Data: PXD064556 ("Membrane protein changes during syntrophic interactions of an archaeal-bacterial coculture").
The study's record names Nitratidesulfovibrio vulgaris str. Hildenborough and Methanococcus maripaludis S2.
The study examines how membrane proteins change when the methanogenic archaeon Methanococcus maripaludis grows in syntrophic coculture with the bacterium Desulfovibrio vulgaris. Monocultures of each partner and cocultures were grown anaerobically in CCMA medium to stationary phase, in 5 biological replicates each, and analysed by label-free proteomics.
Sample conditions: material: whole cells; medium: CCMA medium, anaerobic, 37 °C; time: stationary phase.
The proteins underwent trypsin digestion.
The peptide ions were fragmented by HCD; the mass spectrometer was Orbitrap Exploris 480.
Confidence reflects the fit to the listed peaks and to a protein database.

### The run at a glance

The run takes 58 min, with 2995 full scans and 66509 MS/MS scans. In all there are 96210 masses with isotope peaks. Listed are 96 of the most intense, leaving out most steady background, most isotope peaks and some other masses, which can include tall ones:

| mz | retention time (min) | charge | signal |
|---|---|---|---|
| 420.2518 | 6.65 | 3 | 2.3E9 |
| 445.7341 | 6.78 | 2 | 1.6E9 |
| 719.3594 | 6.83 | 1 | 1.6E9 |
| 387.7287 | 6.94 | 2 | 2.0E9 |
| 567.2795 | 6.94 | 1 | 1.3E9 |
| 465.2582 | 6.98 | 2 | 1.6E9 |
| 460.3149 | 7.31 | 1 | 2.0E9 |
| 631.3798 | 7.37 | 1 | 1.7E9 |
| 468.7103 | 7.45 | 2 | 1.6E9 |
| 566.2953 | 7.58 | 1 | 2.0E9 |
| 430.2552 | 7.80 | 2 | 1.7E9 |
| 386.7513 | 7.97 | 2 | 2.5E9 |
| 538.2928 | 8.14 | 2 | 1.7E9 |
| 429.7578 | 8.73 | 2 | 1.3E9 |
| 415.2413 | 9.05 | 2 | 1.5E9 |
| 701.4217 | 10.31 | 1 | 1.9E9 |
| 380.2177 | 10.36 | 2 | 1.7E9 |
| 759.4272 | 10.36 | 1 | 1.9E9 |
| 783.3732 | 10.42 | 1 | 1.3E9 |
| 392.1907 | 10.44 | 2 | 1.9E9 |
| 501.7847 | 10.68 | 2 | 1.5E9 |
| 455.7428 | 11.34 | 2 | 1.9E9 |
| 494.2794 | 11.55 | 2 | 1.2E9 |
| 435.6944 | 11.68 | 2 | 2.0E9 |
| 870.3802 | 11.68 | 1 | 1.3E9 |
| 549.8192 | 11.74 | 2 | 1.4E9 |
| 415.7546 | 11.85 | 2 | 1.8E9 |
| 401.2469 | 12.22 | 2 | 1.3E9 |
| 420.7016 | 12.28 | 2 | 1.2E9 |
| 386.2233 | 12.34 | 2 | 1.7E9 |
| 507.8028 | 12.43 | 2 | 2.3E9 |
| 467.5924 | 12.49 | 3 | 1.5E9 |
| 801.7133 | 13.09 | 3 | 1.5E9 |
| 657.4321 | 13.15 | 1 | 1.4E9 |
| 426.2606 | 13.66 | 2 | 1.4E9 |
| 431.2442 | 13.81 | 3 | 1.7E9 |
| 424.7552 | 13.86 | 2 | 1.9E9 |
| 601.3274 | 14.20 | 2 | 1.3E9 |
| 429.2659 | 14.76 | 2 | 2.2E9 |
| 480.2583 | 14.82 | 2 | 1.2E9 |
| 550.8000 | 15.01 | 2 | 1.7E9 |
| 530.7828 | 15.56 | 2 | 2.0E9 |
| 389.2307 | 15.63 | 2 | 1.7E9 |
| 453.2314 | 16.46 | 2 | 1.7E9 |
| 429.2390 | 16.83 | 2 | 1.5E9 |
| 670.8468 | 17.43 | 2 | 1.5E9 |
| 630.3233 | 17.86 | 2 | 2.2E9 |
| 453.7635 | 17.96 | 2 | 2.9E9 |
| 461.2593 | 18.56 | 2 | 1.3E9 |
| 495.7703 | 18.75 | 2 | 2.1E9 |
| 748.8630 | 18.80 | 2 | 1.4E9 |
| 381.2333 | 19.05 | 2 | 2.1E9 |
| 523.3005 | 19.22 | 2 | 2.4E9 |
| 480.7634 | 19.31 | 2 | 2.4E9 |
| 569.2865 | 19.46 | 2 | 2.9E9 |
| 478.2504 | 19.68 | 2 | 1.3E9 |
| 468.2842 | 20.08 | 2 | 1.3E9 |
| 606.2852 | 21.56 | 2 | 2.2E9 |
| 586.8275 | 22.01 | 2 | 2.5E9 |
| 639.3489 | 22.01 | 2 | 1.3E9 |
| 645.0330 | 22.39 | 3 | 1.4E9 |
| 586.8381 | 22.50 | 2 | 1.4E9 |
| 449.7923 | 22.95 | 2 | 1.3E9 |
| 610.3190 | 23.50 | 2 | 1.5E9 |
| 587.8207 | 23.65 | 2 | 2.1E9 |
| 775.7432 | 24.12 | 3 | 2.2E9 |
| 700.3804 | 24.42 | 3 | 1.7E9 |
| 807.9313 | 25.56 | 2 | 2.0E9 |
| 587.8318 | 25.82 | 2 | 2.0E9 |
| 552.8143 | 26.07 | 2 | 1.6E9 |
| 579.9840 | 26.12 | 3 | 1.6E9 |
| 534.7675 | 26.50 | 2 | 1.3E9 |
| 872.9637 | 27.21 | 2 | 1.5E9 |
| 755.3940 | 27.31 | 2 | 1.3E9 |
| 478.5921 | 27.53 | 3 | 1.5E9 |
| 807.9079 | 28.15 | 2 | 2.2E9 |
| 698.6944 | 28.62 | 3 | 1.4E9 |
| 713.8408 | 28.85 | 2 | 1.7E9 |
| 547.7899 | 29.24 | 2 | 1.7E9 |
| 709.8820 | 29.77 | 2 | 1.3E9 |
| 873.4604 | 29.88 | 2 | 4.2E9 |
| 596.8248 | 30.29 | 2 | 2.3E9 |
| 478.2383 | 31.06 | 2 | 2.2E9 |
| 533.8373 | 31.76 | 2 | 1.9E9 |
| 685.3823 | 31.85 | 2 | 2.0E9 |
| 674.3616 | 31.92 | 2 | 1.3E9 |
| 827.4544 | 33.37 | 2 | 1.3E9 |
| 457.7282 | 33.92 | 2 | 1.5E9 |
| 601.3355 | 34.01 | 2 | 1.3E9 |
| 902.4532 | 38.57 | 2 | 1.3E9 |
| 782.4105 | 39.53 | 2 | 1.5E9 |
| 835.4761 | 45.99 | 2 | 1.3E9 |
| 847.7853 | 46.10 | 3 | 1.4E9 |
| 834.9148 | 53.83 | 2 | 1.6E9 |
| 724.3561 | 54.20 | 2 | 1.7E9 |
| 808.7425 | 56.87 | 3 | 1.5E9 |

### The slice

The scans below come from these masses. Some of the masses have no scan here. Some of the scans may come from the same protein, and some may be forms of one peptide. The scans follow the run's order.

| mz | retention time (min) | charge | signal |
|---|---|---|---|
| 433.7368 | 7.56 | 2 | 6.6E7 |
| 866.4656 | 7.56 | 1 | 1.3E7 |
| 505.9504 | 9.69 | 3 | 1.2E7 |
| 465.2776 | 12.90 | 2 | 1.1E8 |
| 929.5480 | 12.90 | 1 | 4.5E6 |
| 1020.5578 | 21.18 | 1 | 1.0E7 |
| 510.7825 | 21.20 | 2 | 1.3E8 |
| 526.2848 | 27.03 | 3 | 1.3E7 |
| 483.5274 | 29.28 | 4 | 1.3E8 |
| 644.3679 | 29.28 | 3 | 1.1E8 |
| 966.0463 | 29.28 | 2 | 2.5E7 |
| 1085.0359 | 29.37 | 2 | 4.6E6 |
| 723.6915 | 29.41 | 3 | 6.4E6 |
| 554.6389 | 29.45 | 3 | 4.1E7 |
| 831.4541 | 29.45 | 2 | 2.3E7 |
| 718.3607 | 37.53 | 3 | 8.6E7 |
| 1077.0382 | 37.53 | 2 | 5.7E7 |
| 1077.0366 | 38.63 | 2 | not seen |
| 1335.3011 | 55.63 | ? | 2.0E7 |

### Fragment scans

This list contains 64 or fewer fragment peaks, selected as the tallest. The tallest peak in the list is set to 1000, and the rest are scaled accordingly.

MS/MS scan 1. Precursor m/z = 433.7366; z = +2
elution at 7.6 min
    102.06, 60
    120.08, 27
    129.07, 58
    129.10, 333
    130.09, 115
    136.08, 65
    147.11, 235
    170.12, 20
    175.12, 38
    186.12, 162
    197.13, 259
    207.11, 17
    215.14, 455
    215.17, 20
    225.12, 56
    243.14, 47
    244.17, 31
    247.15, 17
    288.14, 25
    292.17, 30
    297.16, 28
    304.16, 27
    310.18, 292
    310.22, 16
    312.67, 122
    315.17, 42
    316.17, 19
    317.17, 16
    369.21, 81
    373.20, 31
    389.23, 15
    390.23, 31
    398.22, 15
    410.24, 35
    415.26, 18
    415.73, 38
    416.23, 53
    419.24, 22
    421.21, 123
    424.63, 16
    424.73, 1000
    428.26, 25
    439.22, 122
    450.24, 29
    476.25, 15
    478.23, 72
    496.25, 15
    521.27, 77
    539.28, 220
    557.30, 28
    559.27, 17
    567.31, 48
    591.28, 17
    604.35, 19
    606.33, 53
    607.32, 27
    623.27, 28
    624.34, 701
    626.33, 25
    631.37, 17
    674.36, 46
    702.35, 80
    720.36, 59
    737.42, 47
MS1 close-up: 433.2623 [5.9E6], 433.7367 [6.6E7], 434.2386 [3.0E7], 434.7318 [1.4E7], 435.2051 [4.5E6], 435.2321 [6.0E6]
Peak annotations: 424.73 is parent-H2O++ | 624.34 is y5+ | 215.14 is a2+ | 129.10 is y1-H2O+ | 310.18 is y2+ | 147.11 is y1+ | 539.28 is b5-H2O+ | 186.12 is GK internal | 421.21 is y3-H2O+ | 439.22 is y3+ | 312.67 is y5++ | 130.09 is y1-NH3+ | 369.21 is y6++ | 702.35 is b6-H2O+ | 478.23 is GKEY internal | 136.08 is immonium Y | 102.06 is a1+ | 720.36 is b6+ | 225.12 is b2-H2O+ | 606.33 is y5-H2O+ | 567.31 is y4+ | 737.42 is y6+ | 243.14 is b2+ | 315.17 is GKE internal | 410.24 is b4-H2O+ | 292.17 is y2-H2O+ | 297.16 is GKE-H2O internal | 557.30 is b5+ | 607.32 is y5-NH3+ | 428.26 is b4+
Suggested sequence: EIGKEYK
Confidence in the match: 0.99
From: H(2)/formate:CoB-CoM heterodisulfide,ferredoxin reductase subunit B2 (hdrB2, Q6LYD8, Methanococcus maripaludis)

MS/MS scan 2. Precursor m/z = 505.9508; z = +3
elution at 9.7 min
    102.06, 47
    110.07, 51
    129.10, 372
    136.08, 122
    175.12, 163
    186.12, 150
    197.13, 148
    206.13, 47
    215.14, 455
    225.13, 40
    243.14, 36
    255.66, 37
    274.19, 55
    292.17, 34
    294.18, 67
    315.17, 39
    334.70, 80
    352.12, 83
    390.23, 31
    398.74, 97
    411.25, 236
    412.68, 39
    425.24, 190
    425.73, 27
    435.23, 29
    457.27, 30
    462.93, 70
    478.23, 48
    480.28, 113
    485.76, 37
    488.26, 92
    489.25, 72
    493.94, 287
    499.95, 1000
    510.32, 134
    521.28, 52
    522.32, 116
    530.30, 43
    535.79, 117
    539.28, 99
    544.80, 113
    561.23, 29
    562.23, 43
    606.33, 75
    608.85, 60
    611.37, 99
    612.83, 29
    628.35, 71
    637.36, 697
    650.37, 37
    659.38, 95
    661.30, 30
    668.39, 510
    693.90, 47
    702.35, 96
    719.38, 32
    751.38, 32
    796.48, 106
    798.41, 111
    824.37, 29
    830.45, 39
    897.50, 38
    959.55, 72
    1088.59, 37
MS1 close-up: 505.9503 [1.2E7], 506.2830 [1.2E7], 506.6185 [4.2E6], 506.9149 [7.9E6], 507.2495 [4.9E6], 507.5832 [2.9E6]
Against scan 1, the neutral mass is about 649.37 Da heavier. The peaks in common include scan 1's b2+. Shifted by that mass, divided by the ion's charge: that scan's y1+ to 796.48 (y7+ here), y2+ to 959.55 (y8+ here), y3+ to 1088.59 (y9+ here), y5++ to 637.36 (y11++ here), y6++ to 693.90 (y12++ here).
Peak annotations: 499.95 is parent-H2O+++ | 637.36 is y11++ | 668.39 is y6+ | 215.14 is a2+ | 411.25 is y3+ | 425.24 is y11+++ | 175.12 is y1+ | 186.12 is GK internal | 510.32 is y4+ | 136.08 is immonium Y | 535.79 is y9-H2O++ | 544.80 is y9++ | 480.28 is y8++ | 796.48 is y7+ | 539.28 is b5-H2O+ | 611.37 is y5+ | 398.74 is y7++ | 702.35 is b6-H2O+ | 334.70 is y6++ | 959.55 is y8+ | 628.35 is y11-H2O++ | 462.93 is y12+++ | 608.85 is y10++ | 274.19 is y2+ | 110.07 is immonium H | 478.23 is GKEY internal | 102.06 is a1+ | 206.13 is y3++ | 693.90 is y12++ | 225.13 is b2-H2O+ | 315.17 is GKE internal | 830.45 is b7-H2O+ | 650.37 is y6-H2O+ | 1088.59 is y9+ | 255.66 is y4++ | 243.14 is b2+ | 292.17 is YK internal | 390.23 is y7-NH3++ | 612.83 is b11-H2O++
Suggested sequence: EIGKEYKGTVHVR
Confidence in the match: 0.99
From: H(2)/formate:CoB-CoM heterodisulfide,ferredoxin reductase subunit B2 (hdrB2, Q6LYD8, Methanococcus maripaludis)

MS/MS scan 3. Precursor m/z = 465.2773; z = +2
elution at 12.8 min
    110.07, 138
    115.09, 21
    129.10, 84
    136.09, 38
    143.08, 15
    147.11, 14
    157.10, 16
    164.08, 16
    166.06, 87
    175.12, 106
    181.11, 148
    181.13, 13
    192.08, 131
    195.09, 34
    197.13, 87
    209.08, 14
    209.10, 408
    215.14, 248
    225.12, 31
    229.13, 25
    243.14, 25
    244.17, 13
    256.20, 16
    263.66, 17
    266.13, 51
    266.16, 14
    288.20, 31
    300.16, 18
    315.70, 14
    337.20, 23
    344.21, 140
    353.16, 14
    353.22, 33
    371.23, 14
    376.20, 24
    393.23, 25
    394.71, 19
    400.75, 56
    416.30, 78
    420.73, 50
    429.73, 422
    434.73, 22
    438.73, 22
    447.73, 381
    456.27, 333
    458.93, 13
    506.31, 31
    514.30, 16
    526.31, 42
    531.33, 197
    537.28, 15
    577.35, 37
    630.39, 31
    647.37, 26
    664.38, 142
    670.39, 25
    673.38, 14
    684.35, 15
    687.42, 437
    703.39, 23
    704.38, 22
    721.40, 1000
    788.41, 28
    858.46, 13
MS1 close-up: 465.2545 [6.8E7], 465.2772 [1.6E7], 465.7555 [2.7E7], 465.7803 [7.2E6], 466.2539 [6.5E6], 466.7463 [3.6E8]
Peak annotations: 687.42 is y6+ | 456.27 is parent-H2O++ | 215.14 is a2+ | 531.33 is y4+ | 344.21 is y6++ | 175.12 is y1+ | 416.30 is y3+ | 400.75 is y7++ | 225.12 is b2-H2O+ | 630.39 is y5+ | 288.20 is y2+ | 243.14 is b2+ | 670.39 is y6-NH3+ | 300.16 is b3+ | 514.30 is y4-NH3+ | 315.70 is y5++
Suggested sequence: EIGVDKIR
Confidence in the match: 0.99
From: H(2)/formate:CoB-CoM heterodisulfide,ferredoxin reductase subunit B2 (hdrB2, Q6LYD8, Methanococcus maripaludis)
Looks chimeric with: AHGSALFAR (2+), giving 209.10 is b2+ | 266.13 is b3+ | 393.23 is y3+ | 506.31 is y4+ | 537.28 is b6+ | 577.35 is y5+ | 664.38 is y6+ | 684.35 is b7+ | 721.40 is y7+ | 858.46 is y8+

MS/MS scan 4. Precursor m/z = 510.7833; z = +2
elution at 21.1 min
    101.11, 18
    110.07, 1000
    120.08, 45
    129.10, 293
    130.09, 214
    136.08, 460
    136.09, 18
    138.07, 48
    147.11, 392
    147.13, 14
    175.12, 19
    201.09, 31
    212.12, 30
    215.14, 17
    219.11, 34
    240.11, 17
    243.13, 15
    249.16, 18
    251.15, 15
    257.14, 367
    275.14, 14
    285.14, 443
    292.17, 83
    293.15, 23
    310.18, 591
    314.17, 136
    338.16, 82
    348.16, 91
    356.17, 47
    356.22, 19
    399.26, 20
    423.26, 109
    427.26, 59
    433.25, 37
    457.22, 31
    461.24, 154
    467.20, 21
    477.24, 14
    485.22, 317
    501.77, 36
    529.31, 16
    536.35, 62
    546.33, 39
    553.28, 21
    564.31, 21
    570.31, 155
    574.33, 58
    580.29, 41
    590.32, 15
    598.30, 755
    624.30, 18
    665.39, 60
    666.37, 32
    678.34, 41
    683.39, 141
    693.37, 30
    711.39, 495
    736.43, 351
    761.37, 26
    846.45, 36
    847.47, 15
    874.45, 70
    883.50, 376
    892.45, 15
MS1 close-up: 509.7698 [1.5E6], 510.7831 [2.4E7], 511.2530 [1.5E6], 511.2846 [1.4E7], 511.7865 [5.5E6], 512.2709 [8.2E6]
Peak annotations: 110.07 is immonium H | 598.30 is b5+ | 310.18 is y2+ | 711.39 is b6+ | 136.08 is immonium Y | 285.14 is b2+ | 147.11 is y1+ | 883.50 is y7+ | 257.14 is a2+ | 736.43 is y6+ | 485.22 is b4+ | 129.10 is y1-H2O+ | 130.09 is y1-NH3+ | 570.31 is a5+ | 461.24 is FAEL internal | 683.39 is a6+ | 314.17 is AEL internal | 423.26 is y3+ | 348.16 is FAE internal | 292.17 is y2-H2O+ | 338.16 is b3-H2O+ | 874.45 is b7+ | 536.35 is y4+ | 665.39 is y5+ | 427.26 is AELI internal | 356.17 is b3+ | 120.08 is immonium F | 580.29 is b5-H2O+ | 433.25 is y7-H2O++ | 501.77 is parent-H2O++ | 846.45 is a7+ | 219.11 is FA internal | 201.09 is AE internal | 457.22 is a4+ | 693.37 is b6-H2O+ | 293.15 is y2-NH3+ | 467.20 is b4-H2O+ | 356.22 is ELI internal | 101.11 is immonium K | 215.14 is EL-CO internal | 243.13 is EL internal
Suggested sequence: HFAELIYK
Confidence in the match: 0.99
From: H(2)/formate:CoB-CoM heterodisulfide,ferredoxin reductase subunit B2 (hdrB2, Q6LYD8, Methanococcus maripaludis)

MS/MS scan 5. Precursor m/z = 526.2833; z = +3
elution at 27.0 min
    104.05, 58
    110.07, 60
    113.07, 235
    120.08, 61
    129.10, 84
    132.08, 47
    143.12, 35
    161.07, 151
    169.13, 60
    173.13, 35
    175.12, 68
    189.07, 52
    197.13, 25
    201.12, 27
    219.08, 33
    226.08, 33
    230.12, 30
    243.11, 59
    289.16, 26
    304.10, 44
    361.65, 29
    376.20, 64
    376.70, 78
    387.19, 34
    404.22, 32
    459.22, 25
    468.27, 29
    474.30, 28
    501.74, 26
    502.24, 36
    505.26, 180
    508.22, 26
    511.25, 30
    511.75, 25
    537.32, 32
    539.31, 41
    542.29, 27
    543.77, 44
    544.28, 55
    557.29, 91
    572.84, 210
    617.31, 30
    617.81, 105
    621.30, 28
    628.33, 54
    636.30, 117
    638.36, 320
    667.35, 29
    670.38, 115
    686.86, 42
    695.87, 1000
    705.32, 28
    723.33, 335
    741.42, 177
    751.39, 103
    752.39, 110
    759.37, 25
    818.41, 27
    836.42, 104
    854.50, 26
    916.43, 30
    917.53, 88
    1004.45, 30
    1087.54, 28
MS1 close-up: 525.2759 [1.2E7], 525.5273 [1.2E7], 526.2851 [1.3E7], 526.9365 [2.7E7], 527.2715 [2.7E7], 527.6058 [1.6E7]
Peak annotations: 723.33 is y6+ | 505.26 is y4+ | 741.42 is b7+ | 636.30 is y5+ | 670.38 is b6+ | 836.42 is y7+ | 557.29 is b5+ | 129.10 is y1-H2O+ | 104.05 is immonium M | 387.19 is y3-NH3+ | 404.22 is y3+ | 705.32 is y6-H2O+ | 818.41 is y7-H2O+ | 854.50 is b8+
Suggested sequence: AKELDLALSMTQEK
Confidence in the match: 0.99
From: H(2)/formate:CoB-CoM heterodisulfide,ferredoxin reductase subunit B2 (hdrB2, Q6LYD8, Methanococcus maripaludis)

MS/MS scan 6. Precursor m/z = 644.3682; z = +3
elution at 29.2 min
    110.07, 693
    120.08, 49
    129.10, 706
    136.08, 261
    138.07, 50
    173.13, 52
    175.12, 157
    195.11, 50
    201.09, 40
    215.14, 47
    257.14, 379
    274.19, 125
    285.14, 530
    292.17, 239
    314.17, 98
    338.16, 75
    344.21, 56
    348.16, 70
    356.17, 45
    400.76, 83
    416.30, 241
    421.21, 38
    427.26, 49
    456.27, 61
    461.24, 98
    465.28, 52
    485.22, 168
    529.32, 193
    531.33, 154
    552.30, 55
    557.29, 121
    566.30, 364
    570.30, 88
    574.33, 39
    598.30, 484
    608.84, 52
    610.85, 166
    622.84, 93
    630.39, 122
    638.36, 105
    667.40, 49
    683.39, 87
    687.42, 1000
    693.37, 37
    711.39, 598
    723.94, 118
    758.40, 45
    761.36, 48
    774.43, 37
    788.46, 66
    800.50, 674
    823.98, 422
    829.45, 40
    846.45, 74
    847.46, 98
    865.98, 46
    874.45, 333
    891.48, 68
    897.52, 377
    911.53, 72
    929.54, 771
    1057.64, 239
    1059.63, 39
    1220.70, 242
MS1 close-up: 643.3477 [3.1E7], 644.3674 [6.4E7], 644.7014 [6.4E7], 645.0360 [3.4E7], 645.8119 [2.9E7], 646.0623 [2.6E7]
Compared with scan 4, the neutral mass is about 910.53 Da heavier. The peaks in common include scan 4's b2+, b3+, b4+, b5+, b6+ and b7+. Moved by the same mass: that scan's y1+ to 1057.64 (y9+ here), y2+ to 1220.70 (y10+ here).
Peak annotations: 687.42 is y6+ | 929.54 is y8+ | 110.07 is immonium H | 800.50 is y7+ | 711.39 is b6+ | 285.14 is b2+ | 598.30 is b5+ | 823.98 is y14++ | 257.14 is a2+ | 897.52 is y15++ | 566.30 is b9++ | 874.45 is b7+ | 136.08 is immonium Y | 1220.70 is y10+ | 416.30 is y3+ | 292.17 is YK internal | 1057.64 is y9+ | 529.32 is y9++ | 485.22 is b4+ | 610.85 is y10++ | 175.12 is y1+ | 531.33 is y4+ | 630.39 is y5+ | 557.29 is b9-H2O++ | 723.94 is y12++ | 638.36 is parent-H2O+++ | 314.17 is AEL internal | 461.24 is FAEL internal | 622.84 is b10++ | 570.30 is a5+ | 683.39 is a6+ | 400.76 is y7++ | 338.16 is b3-H2O+ | 846.45 is a7+ | 911.53 is y8-H2O+ | 348.16 is FAE internal | 788.46 is y13++ | 456.27 is y8-H2O++ | 344.21 is y6++ | 465.28 is y8++ | 667.40 is y11++ | 427.26 is AELI internal | 120.08 is immonium F | 356.17 is b3+ | 758.40 is b13++ | 201.09 is AE internal | 421.21 is YKE internal | 693.37 is b6-H2O+
Suggested sequence: HFAELIYKEIGVDKIR
Confidence in the match: 0.99
From: H(2)/formate:CoB-CoM heterodisulfide,ferredoxin reductase subunit B2 (hdrB2, Q6LYD8, Methanococcus maripaludis)

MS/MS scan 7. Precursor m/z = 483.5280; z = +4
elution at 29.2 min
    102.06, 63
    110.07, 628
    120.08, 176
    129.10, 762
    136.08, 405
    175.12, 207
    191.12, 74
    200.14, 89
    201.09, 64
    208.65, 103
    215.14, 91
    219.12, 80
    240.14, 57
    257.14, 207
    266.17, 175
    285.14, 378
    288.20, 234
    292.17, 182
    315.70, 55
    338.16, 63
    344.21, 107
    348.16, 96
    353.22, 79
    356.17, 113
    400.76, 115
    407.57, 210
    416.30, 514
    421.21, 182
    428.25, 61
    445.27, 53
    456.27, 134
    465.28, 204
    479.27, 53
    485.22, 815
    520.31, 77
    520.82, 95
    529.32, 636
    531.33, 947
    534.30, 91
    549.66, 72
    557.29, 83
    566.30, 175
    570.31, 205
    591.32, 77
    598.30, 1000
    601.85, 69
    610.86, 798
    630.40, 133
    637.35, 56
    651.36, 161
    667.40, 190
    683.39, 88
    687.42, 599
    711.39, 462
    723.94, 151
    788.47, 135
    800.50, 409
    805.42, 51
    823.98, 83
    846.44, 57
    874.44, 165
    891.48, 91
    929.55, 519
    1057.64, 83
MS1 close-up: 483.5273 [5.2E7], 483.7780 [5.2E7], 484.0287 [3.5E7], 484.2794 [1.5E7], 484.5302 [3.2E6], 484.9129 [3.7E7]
Same neutral mass as scan 6, in a different charge state and at about the same time. The peaks in common include that scan's y8++, y9+, y9++, y10++, y11++, y12++, y13++ and y14++.
Peak annotations: 598.30 is b5+ | 531.33 is y4+ | 485.22 is b4+ | 610.86 is y10++ | 529.32 is y9++ | 110.07 is immonium H | 687.42 is y6+ | 929.55 is y8+ | 416.30 is y3+ | 711.39 is b6+ | 800.50 is y7+ | 136.08 is immonium Y | 285.14 is b2+ | 288.20 is y2+ | 407.57 is y10+++ | 175.12 is y1+ | 257.14 is a2+ | 570.31 is a5+ | 465.28 is y8++ | 667.40 is y11++ | 292.17 is YK internal | 421.21 is YKE internal | 120.08 is immonium F | 266.17 is y4++ | 566.30 is b9++ | 874.44 is b7+ | 651.36 is b11++ | 723.94 is y12++ | 788.47 is y13++ | 456.27 is y8-H2O++ | 630.40 is y5+ | 400.76 is y7++ | 356.17 is b3+ | 344.21 is y6++ | 208.65 is y3++ | 348.16 is FAE internal | 520.82 is y9-NH3++ | 534.30 is IYKE internal | 200.14 is y3-NH3++ | 683.39 is a6+ | 557.29 is b9-H2O++ | 823.98 is y14++ | 1057.64 is y9+ | 219.12 is FA internal | 353.22 is y9+++ | 520.31 is y9-H2O++ | 191.12 is FA-CO internal | 549.66 is y14+++ | 601.85 is y10-H2O++ | 201.09 is AE internal | 338.16 is b3-H2O+ | 102.06 is immonium E | 428.25 is KEIG internal | 315.70 is y5++ | 445.27 is y11+++ | 479.27 is parent-NH3++++
Suggested sequence: HFAELIYKEIGVDKIR
Confidence in the match: 0.99
From: H(2)/formate:CoB-CoM heterodisulfide,ferredoxin reductase subunit B2 (hdrB2, Q6LYD8, Methanococcus maripaludis)

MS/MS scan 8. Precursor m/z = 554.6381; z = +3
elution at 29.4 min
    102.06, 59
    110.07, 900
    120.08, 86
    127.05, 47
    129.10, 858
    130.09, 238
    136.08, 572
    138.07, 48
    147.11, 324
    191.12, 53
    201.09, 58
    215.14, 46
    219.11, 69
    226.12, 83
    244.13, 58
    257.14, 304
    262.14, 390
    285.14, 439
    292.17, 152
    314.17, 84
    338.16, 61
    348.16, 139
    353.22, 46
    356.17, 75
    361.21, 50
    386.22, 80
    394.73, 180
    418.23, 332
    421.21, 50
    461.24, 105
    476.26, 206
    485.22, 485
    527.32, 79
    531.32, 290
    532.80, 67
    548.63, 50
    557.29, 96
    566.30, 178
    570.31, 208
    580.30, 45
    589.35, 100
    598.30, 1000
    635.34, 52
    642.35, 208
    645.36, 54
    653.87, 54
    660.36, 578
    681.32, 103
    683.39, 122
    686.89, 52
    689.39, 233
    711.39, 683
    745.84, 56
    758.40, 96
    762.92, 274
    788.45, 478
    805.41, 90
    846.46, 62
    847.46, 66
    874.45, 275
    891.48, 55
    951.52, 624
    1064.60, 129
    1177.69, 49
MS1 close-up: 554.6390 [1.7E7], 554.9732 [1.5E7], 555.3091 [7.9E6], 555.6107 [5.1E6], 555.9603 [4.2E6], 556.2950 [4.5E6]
Relative to scan 6, the neutral mass is about 269.19 Da lighter. The peaks in common include that scan's b2+, b3+, b4+, b5+, b6+, b7+, b9++ and b13++. Shifted by that mass: that scan's y3+ to 147.11 (y1+ here), y4+ to 262.14 (y2+ here), y5+ to 361.21 (y3+ here), y6+ to 418.23 (y4+ here), y7+ to 531.32 (y5+ here).
Peak annotations: 598.30 is b5+ | 110.07 is immonium H | 129.10 is y1-H2O+ | 711.39 is b6+ | 951.52 is y8+ | 660.36 is y6+ | 136.08 is immonium Y | 485.22 is b4+ | 788.45 is y7+ | 285.14 is b2+ | 262.14 is y2+ | 418.23 is y4+ | 147.11 is y1+ | 257.14 is a2+ | 531.32 is y5+ | 874.45 is b7+ | 762.92 is y13++ | 130.09 is y1-NH3+ | 689.39 is y12++ | 570.31 is a5+ | 642.35 is y6-H2O+ | 476.26 is y8++ | 394.73 is y7++ | 566.30 is b9++ | 292.17 is YK internal | 348.16 is FAE internal | 1064.60 is y9+ | 683.39 is a6+ | 461.24 is FAEL internal | 589.35 is y10++ | 557.29 is b9-H2O++ | 758.40 is b13++ | 120.08 is immonium F | 314.17 is AEL internal | 386.22 is y7-NH3++ | 356.17 is b3+ | 219.11 is FA internal | 532.80 is y9++ | 847.46 is a7+ isotope | 846.46 is a7+ | 338.16 is b3-H2O+ | 102.06 is immonium E | 201.09 is AE internal | 244.13 is y2-H2O+ | 653.87 is y11++ | 645.36 is y11-NH3++ | 191.12 is FA-CO internal | 421.21 is YKE internal | 361.21 is y3+ | 548.63 is parent-H2O+++ | 1177.69 is y10+
Suggested sequence: HFAELIYKEIGVDK
Confidence in the match: 0.99
From: H(2)/formate:CoB-CoM heterodisulfide,ferredoxin reductase subunit B2 (hdrB2, Q6LYD8, Methanococcus maripaludis)

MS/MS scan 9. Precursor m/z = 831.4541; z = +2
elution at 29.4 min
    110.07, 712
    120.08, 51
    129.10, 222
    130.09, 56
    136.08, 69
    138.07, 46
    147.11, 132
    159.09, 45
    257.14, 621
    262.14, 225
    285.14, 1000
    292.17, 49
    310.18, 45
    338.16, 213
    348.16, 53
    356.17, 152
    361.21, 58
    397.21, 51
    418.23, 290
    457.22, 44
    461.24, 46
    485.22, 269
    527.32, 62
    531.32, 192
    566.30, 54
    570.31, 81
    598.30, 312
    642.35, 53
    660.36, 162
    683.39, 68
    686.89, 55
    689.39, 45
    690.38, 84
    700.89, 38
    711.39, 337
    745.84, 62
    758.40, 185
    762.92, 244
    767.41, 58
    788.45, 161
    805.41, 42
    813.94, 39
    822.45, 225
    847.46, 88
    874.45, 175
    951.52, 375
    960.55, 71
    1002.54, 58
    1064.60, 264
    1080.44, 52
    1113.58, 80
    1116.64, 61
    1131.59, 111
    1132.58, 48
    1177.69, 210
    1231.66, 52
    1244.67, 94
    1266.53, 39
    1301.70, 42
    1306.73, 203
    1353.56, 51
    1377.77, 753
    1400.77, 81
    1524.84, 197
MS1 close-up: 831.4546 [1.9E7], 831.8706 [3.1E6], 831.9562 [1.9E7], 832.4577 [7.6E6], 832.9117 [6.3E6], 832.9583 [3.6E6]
Same neutral mass as scan 8, at another charge and at about the same time. The peaks in common include that scan's y5+, y6+, y7+, y8+, y9+, y10+, y12++ and y13++.
Peak annotations: 285.14 is b2+ | 1377.77 is y12+ | 110.07 is immonium H | 257.14 is a2+ | 951.52 is y8+ | 711.39 is b6+ | 598.30 is b5+ | 418.23 is y4+ | 485.22 is b4+ | 1064.60 is y9+ | 762.92 is y13++ | 262.14 is y2+ | 822.45 is parent-H2O++ | 129.10 is y1-H2O+ | 338.16 is b3-H2O+ | 1177.69 is y10+ | 1306.73 is y11+ | 1524.84 is y13+ | 531.32 is y5+ | 758.40 is b13++ | 874.45 is b7+ | 660.36 is y6+ | 788.45 is y7+ | 356.17 is b3+ | 147.11 is y1+ | 1131.59 is b9+ | 1244.67 is b10+ | 570.31 is a5+ | 1400.77 is b12+ | 1113.58 is b9-H2O+ | 136.08 is immonium Y | 683.39 is a6+ | 1002.54 is b8+ | 361.21 is y3+ | 130.09 is y1-NH3+ | 566.30 is b9++ | 348.16 is FAE internal | 642.35 is y6-H2O+ | 120.08 is immonium F | 292.17 is YK internal | 461.24 is FAEL internal | 689.39 is y12++ | 457.22 is a4+ | 1301.70 is b11+ | 700.89 is b12++
Suggested sequence: HFAELIYKEIGVDK
Confidence in the match: 0.99
From: H(2)/formate:CoB-CoM heterodisulfide,ferredoxin reductase subunit B2 (hdrB2, Q6LYD8, Methanococcus maripaludis)

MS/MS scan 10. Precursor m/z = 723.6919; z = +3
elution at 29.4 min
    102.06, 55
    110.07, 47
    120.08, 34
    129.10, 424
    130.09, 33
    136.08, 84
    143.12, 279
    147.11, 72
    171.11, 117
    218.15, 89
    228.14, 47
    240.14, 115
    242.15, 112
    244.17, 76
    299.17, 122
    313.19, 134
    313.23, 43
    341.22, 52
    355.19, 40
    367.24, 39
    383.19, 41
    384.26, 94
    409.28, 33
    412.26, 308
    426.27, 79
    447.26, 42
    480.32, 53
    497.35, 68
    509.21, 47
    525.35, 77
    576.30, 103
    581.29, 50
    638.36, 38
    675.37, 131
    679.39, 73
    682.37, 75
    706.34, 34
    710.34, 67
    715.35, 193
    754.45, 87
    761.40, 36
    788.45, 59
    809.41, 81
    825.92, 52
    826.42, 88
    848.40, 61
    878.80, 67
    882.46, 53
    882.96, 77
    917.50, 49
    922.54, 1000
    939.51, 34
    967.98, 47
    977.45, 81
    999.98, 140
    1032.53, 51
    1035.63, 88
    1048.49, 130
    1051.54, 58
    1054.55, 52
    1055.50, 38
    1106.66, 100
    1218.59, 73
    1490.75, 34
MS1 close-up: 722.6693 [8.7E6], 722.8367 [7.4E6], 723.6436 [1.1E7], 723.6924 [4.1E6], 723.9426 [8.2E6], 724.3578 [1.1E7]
Peak annotations: 129.10 is y1-H2O+ | 143.12 is a2+ | 999.98 is y19++ | 675.37 is y7+ | 171.11 is b2+ | 576.30 is y6+ | 218.15 is y2+ | 147.11 is y1+ | 788.45 is y8+ | 102.06 is immonium E | 1032.53 is y10+ | 917.50 is y9+ | 110.07 is immonium H | 967.98 is y19-CH4SO++ | 228.14 is b3+ | 447.26 is y5+ | 1490.75 is y14+ | 130.09 is y1-NH3+
Suggested sequence: GLGNAEHPTM[Oxidation]LDELVEATGAK
Confidence in the match: 0.98
From: H(2)/formate:CoB-CoM heterodisulfide,ferredoxin reductase subunit B2 (hdrB2, Q6LYD8, Methanococcus maripaludis)
Looks chimeric with: LGAVAIPAPAQLTPK (2+), giving 242.15 is b3+ | 244.17 is y2+ | 341.22 is b4+ | 412.26 is b5+ | 754.45 is y7+ | 922.54 is y9+ | 1035.63 is y10+ | 1106.66 is y11+

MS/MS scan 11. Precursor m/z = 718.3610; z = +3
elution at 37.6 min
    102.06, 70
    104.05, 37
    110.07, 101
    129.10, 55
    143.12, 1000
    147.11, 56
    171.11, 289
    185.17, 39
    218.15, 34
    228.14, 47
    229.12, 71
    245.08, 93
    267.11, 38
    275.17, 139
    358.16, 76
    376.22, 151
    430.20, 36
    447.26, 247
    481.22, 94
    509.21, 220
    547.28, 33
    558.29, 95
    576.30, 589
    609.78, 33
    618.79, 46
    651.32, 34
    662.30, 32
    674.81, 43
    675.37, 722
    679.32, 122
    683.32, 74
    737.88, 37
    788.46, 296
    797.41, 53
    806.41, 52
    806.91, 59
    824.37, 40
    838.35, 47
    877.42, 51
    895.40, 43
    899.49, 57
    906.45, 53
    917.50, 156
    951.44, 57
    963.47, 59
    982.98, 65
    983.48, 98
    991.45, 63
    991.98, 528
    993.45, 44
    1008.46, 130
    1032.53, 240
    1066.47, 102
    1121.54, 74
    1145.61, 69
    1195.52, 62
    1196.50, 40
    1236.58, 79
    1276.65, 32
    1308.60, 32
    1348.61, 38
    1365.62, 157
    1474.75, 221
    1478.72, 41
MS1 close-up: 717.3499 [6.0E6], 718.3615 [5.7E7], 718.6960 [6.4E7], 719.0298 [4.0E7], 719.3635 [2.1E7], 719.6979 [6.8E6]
Against scan 10, the neutral mass is about 15.99 Da lighter. Shared peaks include that scan's y1+, y2+, y5+, y6+, y7+, y8+, y9+ and y10+. Moved by the same mass, divided by the ion's charge: scan 10's y14+ to 1474.75, y19++ to 991.98.
Peak annotations: 143.12 is a2+ | 675.37 is y7+ | 576.30 is y6+ | 991.98 is y19++ | 788.46 is y8+ | 171.11 is b2+ | 447.26 is y5+ | 1032.53 is y10+ | 1474.75 is y14+ | 1365.62 is b13+ | 917.50 is y9+ | 376.22 is y4+ | 275.17 is y3+ | 1008.46 is b10+ | 679.32 is b7+ | 110.07 is immonium H | 983.48 is y19-NH3++ | 558.29 is y6-H2O+ | 245.08 is DE internal | 1236.58 is b12+ | 358.16 is LDE internal | 683.32 is b13++ | 1121.54 is b11+ | 229.12 is LD internal | 102.06 is immonium E | 1145.61 is y11+ | 982.98 is y19-H2O++ | 963.47 is y18++ | 806.91 is y15++ isotope | 899.49 is y9-H2O+ | 147.11 is y1+ | 129.10 is y1-H2O+ | 906.45 is y17++ | 797.41 is y15-H2O++ | 806.41 is y15++ | 877.42 is b9+ | 228.14 is b3+ | 618.79 is b12++ | 267.11 is EH internal | 104.05 is immonium M | 737.88 is y14++ | 218.15 is y2+ | 651.32 is a7+ | 609.78 is b12-H2O++ | 662.30 is b7-NH3+ | 1276.65 is y12+
Suggested sequence: GLGNAEHPTMLDELVEATGAK
Confidence in the match: 0.99
From: H(2)/formate:CoB-CoM heterodisulfide,ferredoxin reductase subunit B2 (hdrB2, Q6LYD8, Methanococcus maripaludis)

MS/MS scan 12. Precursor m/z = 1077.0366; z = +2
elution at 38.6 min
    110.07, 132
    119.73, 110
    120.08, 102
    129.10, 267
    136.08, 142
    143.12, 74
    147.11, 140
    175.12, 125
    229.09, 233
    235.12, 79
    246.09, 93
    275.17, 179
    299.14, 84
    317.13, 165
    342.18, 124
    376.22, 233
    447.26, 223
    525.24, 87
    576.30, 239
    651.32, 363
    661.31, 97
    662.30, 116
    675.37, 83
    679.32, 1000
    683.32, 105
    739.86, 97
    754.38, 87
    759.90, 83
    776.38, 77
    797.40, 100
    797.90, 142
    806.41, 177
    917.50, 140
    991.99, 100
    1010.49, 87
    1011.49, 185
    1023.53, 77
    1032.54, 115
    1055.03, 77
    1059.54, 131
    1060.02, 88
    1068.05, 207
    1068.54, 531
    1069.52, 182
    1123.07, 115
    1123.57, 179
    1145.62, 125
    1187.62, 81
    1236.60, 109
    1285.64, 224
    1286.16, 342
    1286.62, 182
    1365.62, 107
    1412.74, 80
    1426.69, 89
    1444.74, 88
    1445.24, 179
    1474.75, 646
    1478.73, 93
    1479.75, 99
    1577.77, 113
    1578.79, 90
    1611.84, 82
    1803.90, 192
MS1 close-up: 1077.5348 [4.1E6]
Same neutral mass as scan 11, at another charge. Recurring here: that scan's y6+, y7+, y9+, y10+, y11+, y14+, y15++ and y19++.
Peak annotations: 679.32 is b7+ | 1474.75 is y14+ | 1068.54 is parent-NH3++ | 651.32 is a7+ | 129.10 is y1-H2O+ | 576.30 is y6+ | 376.22 is y4+ | 447.26 is y5+ | 1068.05 is parent-H2O++ | 275.17 is y3+ | 806.41 is y15++ | 797.90 is y15-NH3++ | 917.50 is y9+ | 147.11 is y1+ | 110.07 is immonium H | 1145.62 is y11+ | 342.18 is b4+ | 662.30 is b7-NH3+ | 1032.54 is y10+ | 1577.77 is b15+ | 1365.62 is b13+ | 683.32 is b13++ | 991.99 is y19++ | 797.40 is y15-H2O++ | 661.31 is b7-H2O+ | 739.86 is b14++ | 525.24 is b6-NH3+ | 675.37 is y7+ | 1611.84 is y15+ | 235.12 is HP internal | 776.38 is b8+ | 143.12 is a2+
Suggested sequence: GLGNAEHPTMLDELVEATGAK
Confidence in the match: 0.99
From: H(2)/formate:CoB-CoM heterodisulfide,ferredoxin reductase subunit B2 (hdrB2, Q6LYD8, Methanococcus maripaludis)

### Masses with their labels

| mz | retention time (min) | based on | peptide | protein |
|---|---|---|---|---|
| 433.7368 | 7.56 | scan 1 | EIGKEYK | hdrB2 |
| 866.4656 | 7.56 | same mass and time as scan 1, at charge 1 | EIGKEYK | hdrB2 |
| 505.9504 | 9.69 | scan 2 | EIGKEYKGTVHVR | hdrB2 |
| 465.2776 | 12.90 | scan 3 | EIGVDKIR | hdrB2 |
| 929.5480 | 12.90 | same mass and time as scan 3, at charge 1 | EIGVDKIR | hdrB2 |
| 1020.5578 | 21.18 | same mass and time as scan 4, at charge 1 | HFAELIYK | hdrB2 |
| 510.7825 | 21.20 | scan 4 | HFAELIYK | hdrB2 |
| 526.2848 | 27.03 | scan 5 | AKELDLALSMTQEK | hdrB2 |
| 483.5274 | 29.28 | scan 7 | HFAELIYKEIGVDKIR | hdrB2 |
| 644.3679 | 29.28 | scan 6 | HFAELIYKEIGVDKIR | hdrB2 |
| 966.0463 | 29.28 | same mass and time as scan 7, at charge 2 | HFAELIYKEIGVDKIR | hdrB2 |
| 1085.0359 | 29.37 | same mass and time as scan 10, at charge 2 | GLGNAEHPTM[Oxidation]LDELVEATGAK | hdrB2 |
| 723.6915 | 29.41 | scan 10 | GLGNAEHPTM[Oxidation]LDELVEATGAK | hdrB2 |
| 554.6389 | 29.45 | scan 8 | HFAELIYKEIGVDK | hdrB2 |
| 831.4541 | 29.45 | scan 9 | HFAELIYKEIGVDK | hdrB2 |
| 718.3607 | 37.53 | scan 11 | GLGNAEHPTMLDELVEATGAK | hdrB2 |
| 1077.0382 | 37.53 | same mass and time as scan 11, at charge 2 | GLGNAEHPTMLDELVEATGAK | hdrB2 |
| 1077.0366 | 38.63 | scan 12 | GLGNAEHPTMLDELVEATGAK | hdrB2 |
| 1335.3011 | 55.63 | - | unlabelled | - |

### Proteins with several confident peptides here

- Scans 1, 2, 3, 4, 5, 6, 7, 8, 9, 10, 11 and 12: 8 peptides of H(2)/formate:CoB-CoM heterodisulfide,ferredoxin reductase subunit B2 (hdrB2, Q6LYD8, Methanococcus maripaludis). These scans cover residues 108-136, 163-183 and 202-215 of its 293 residues.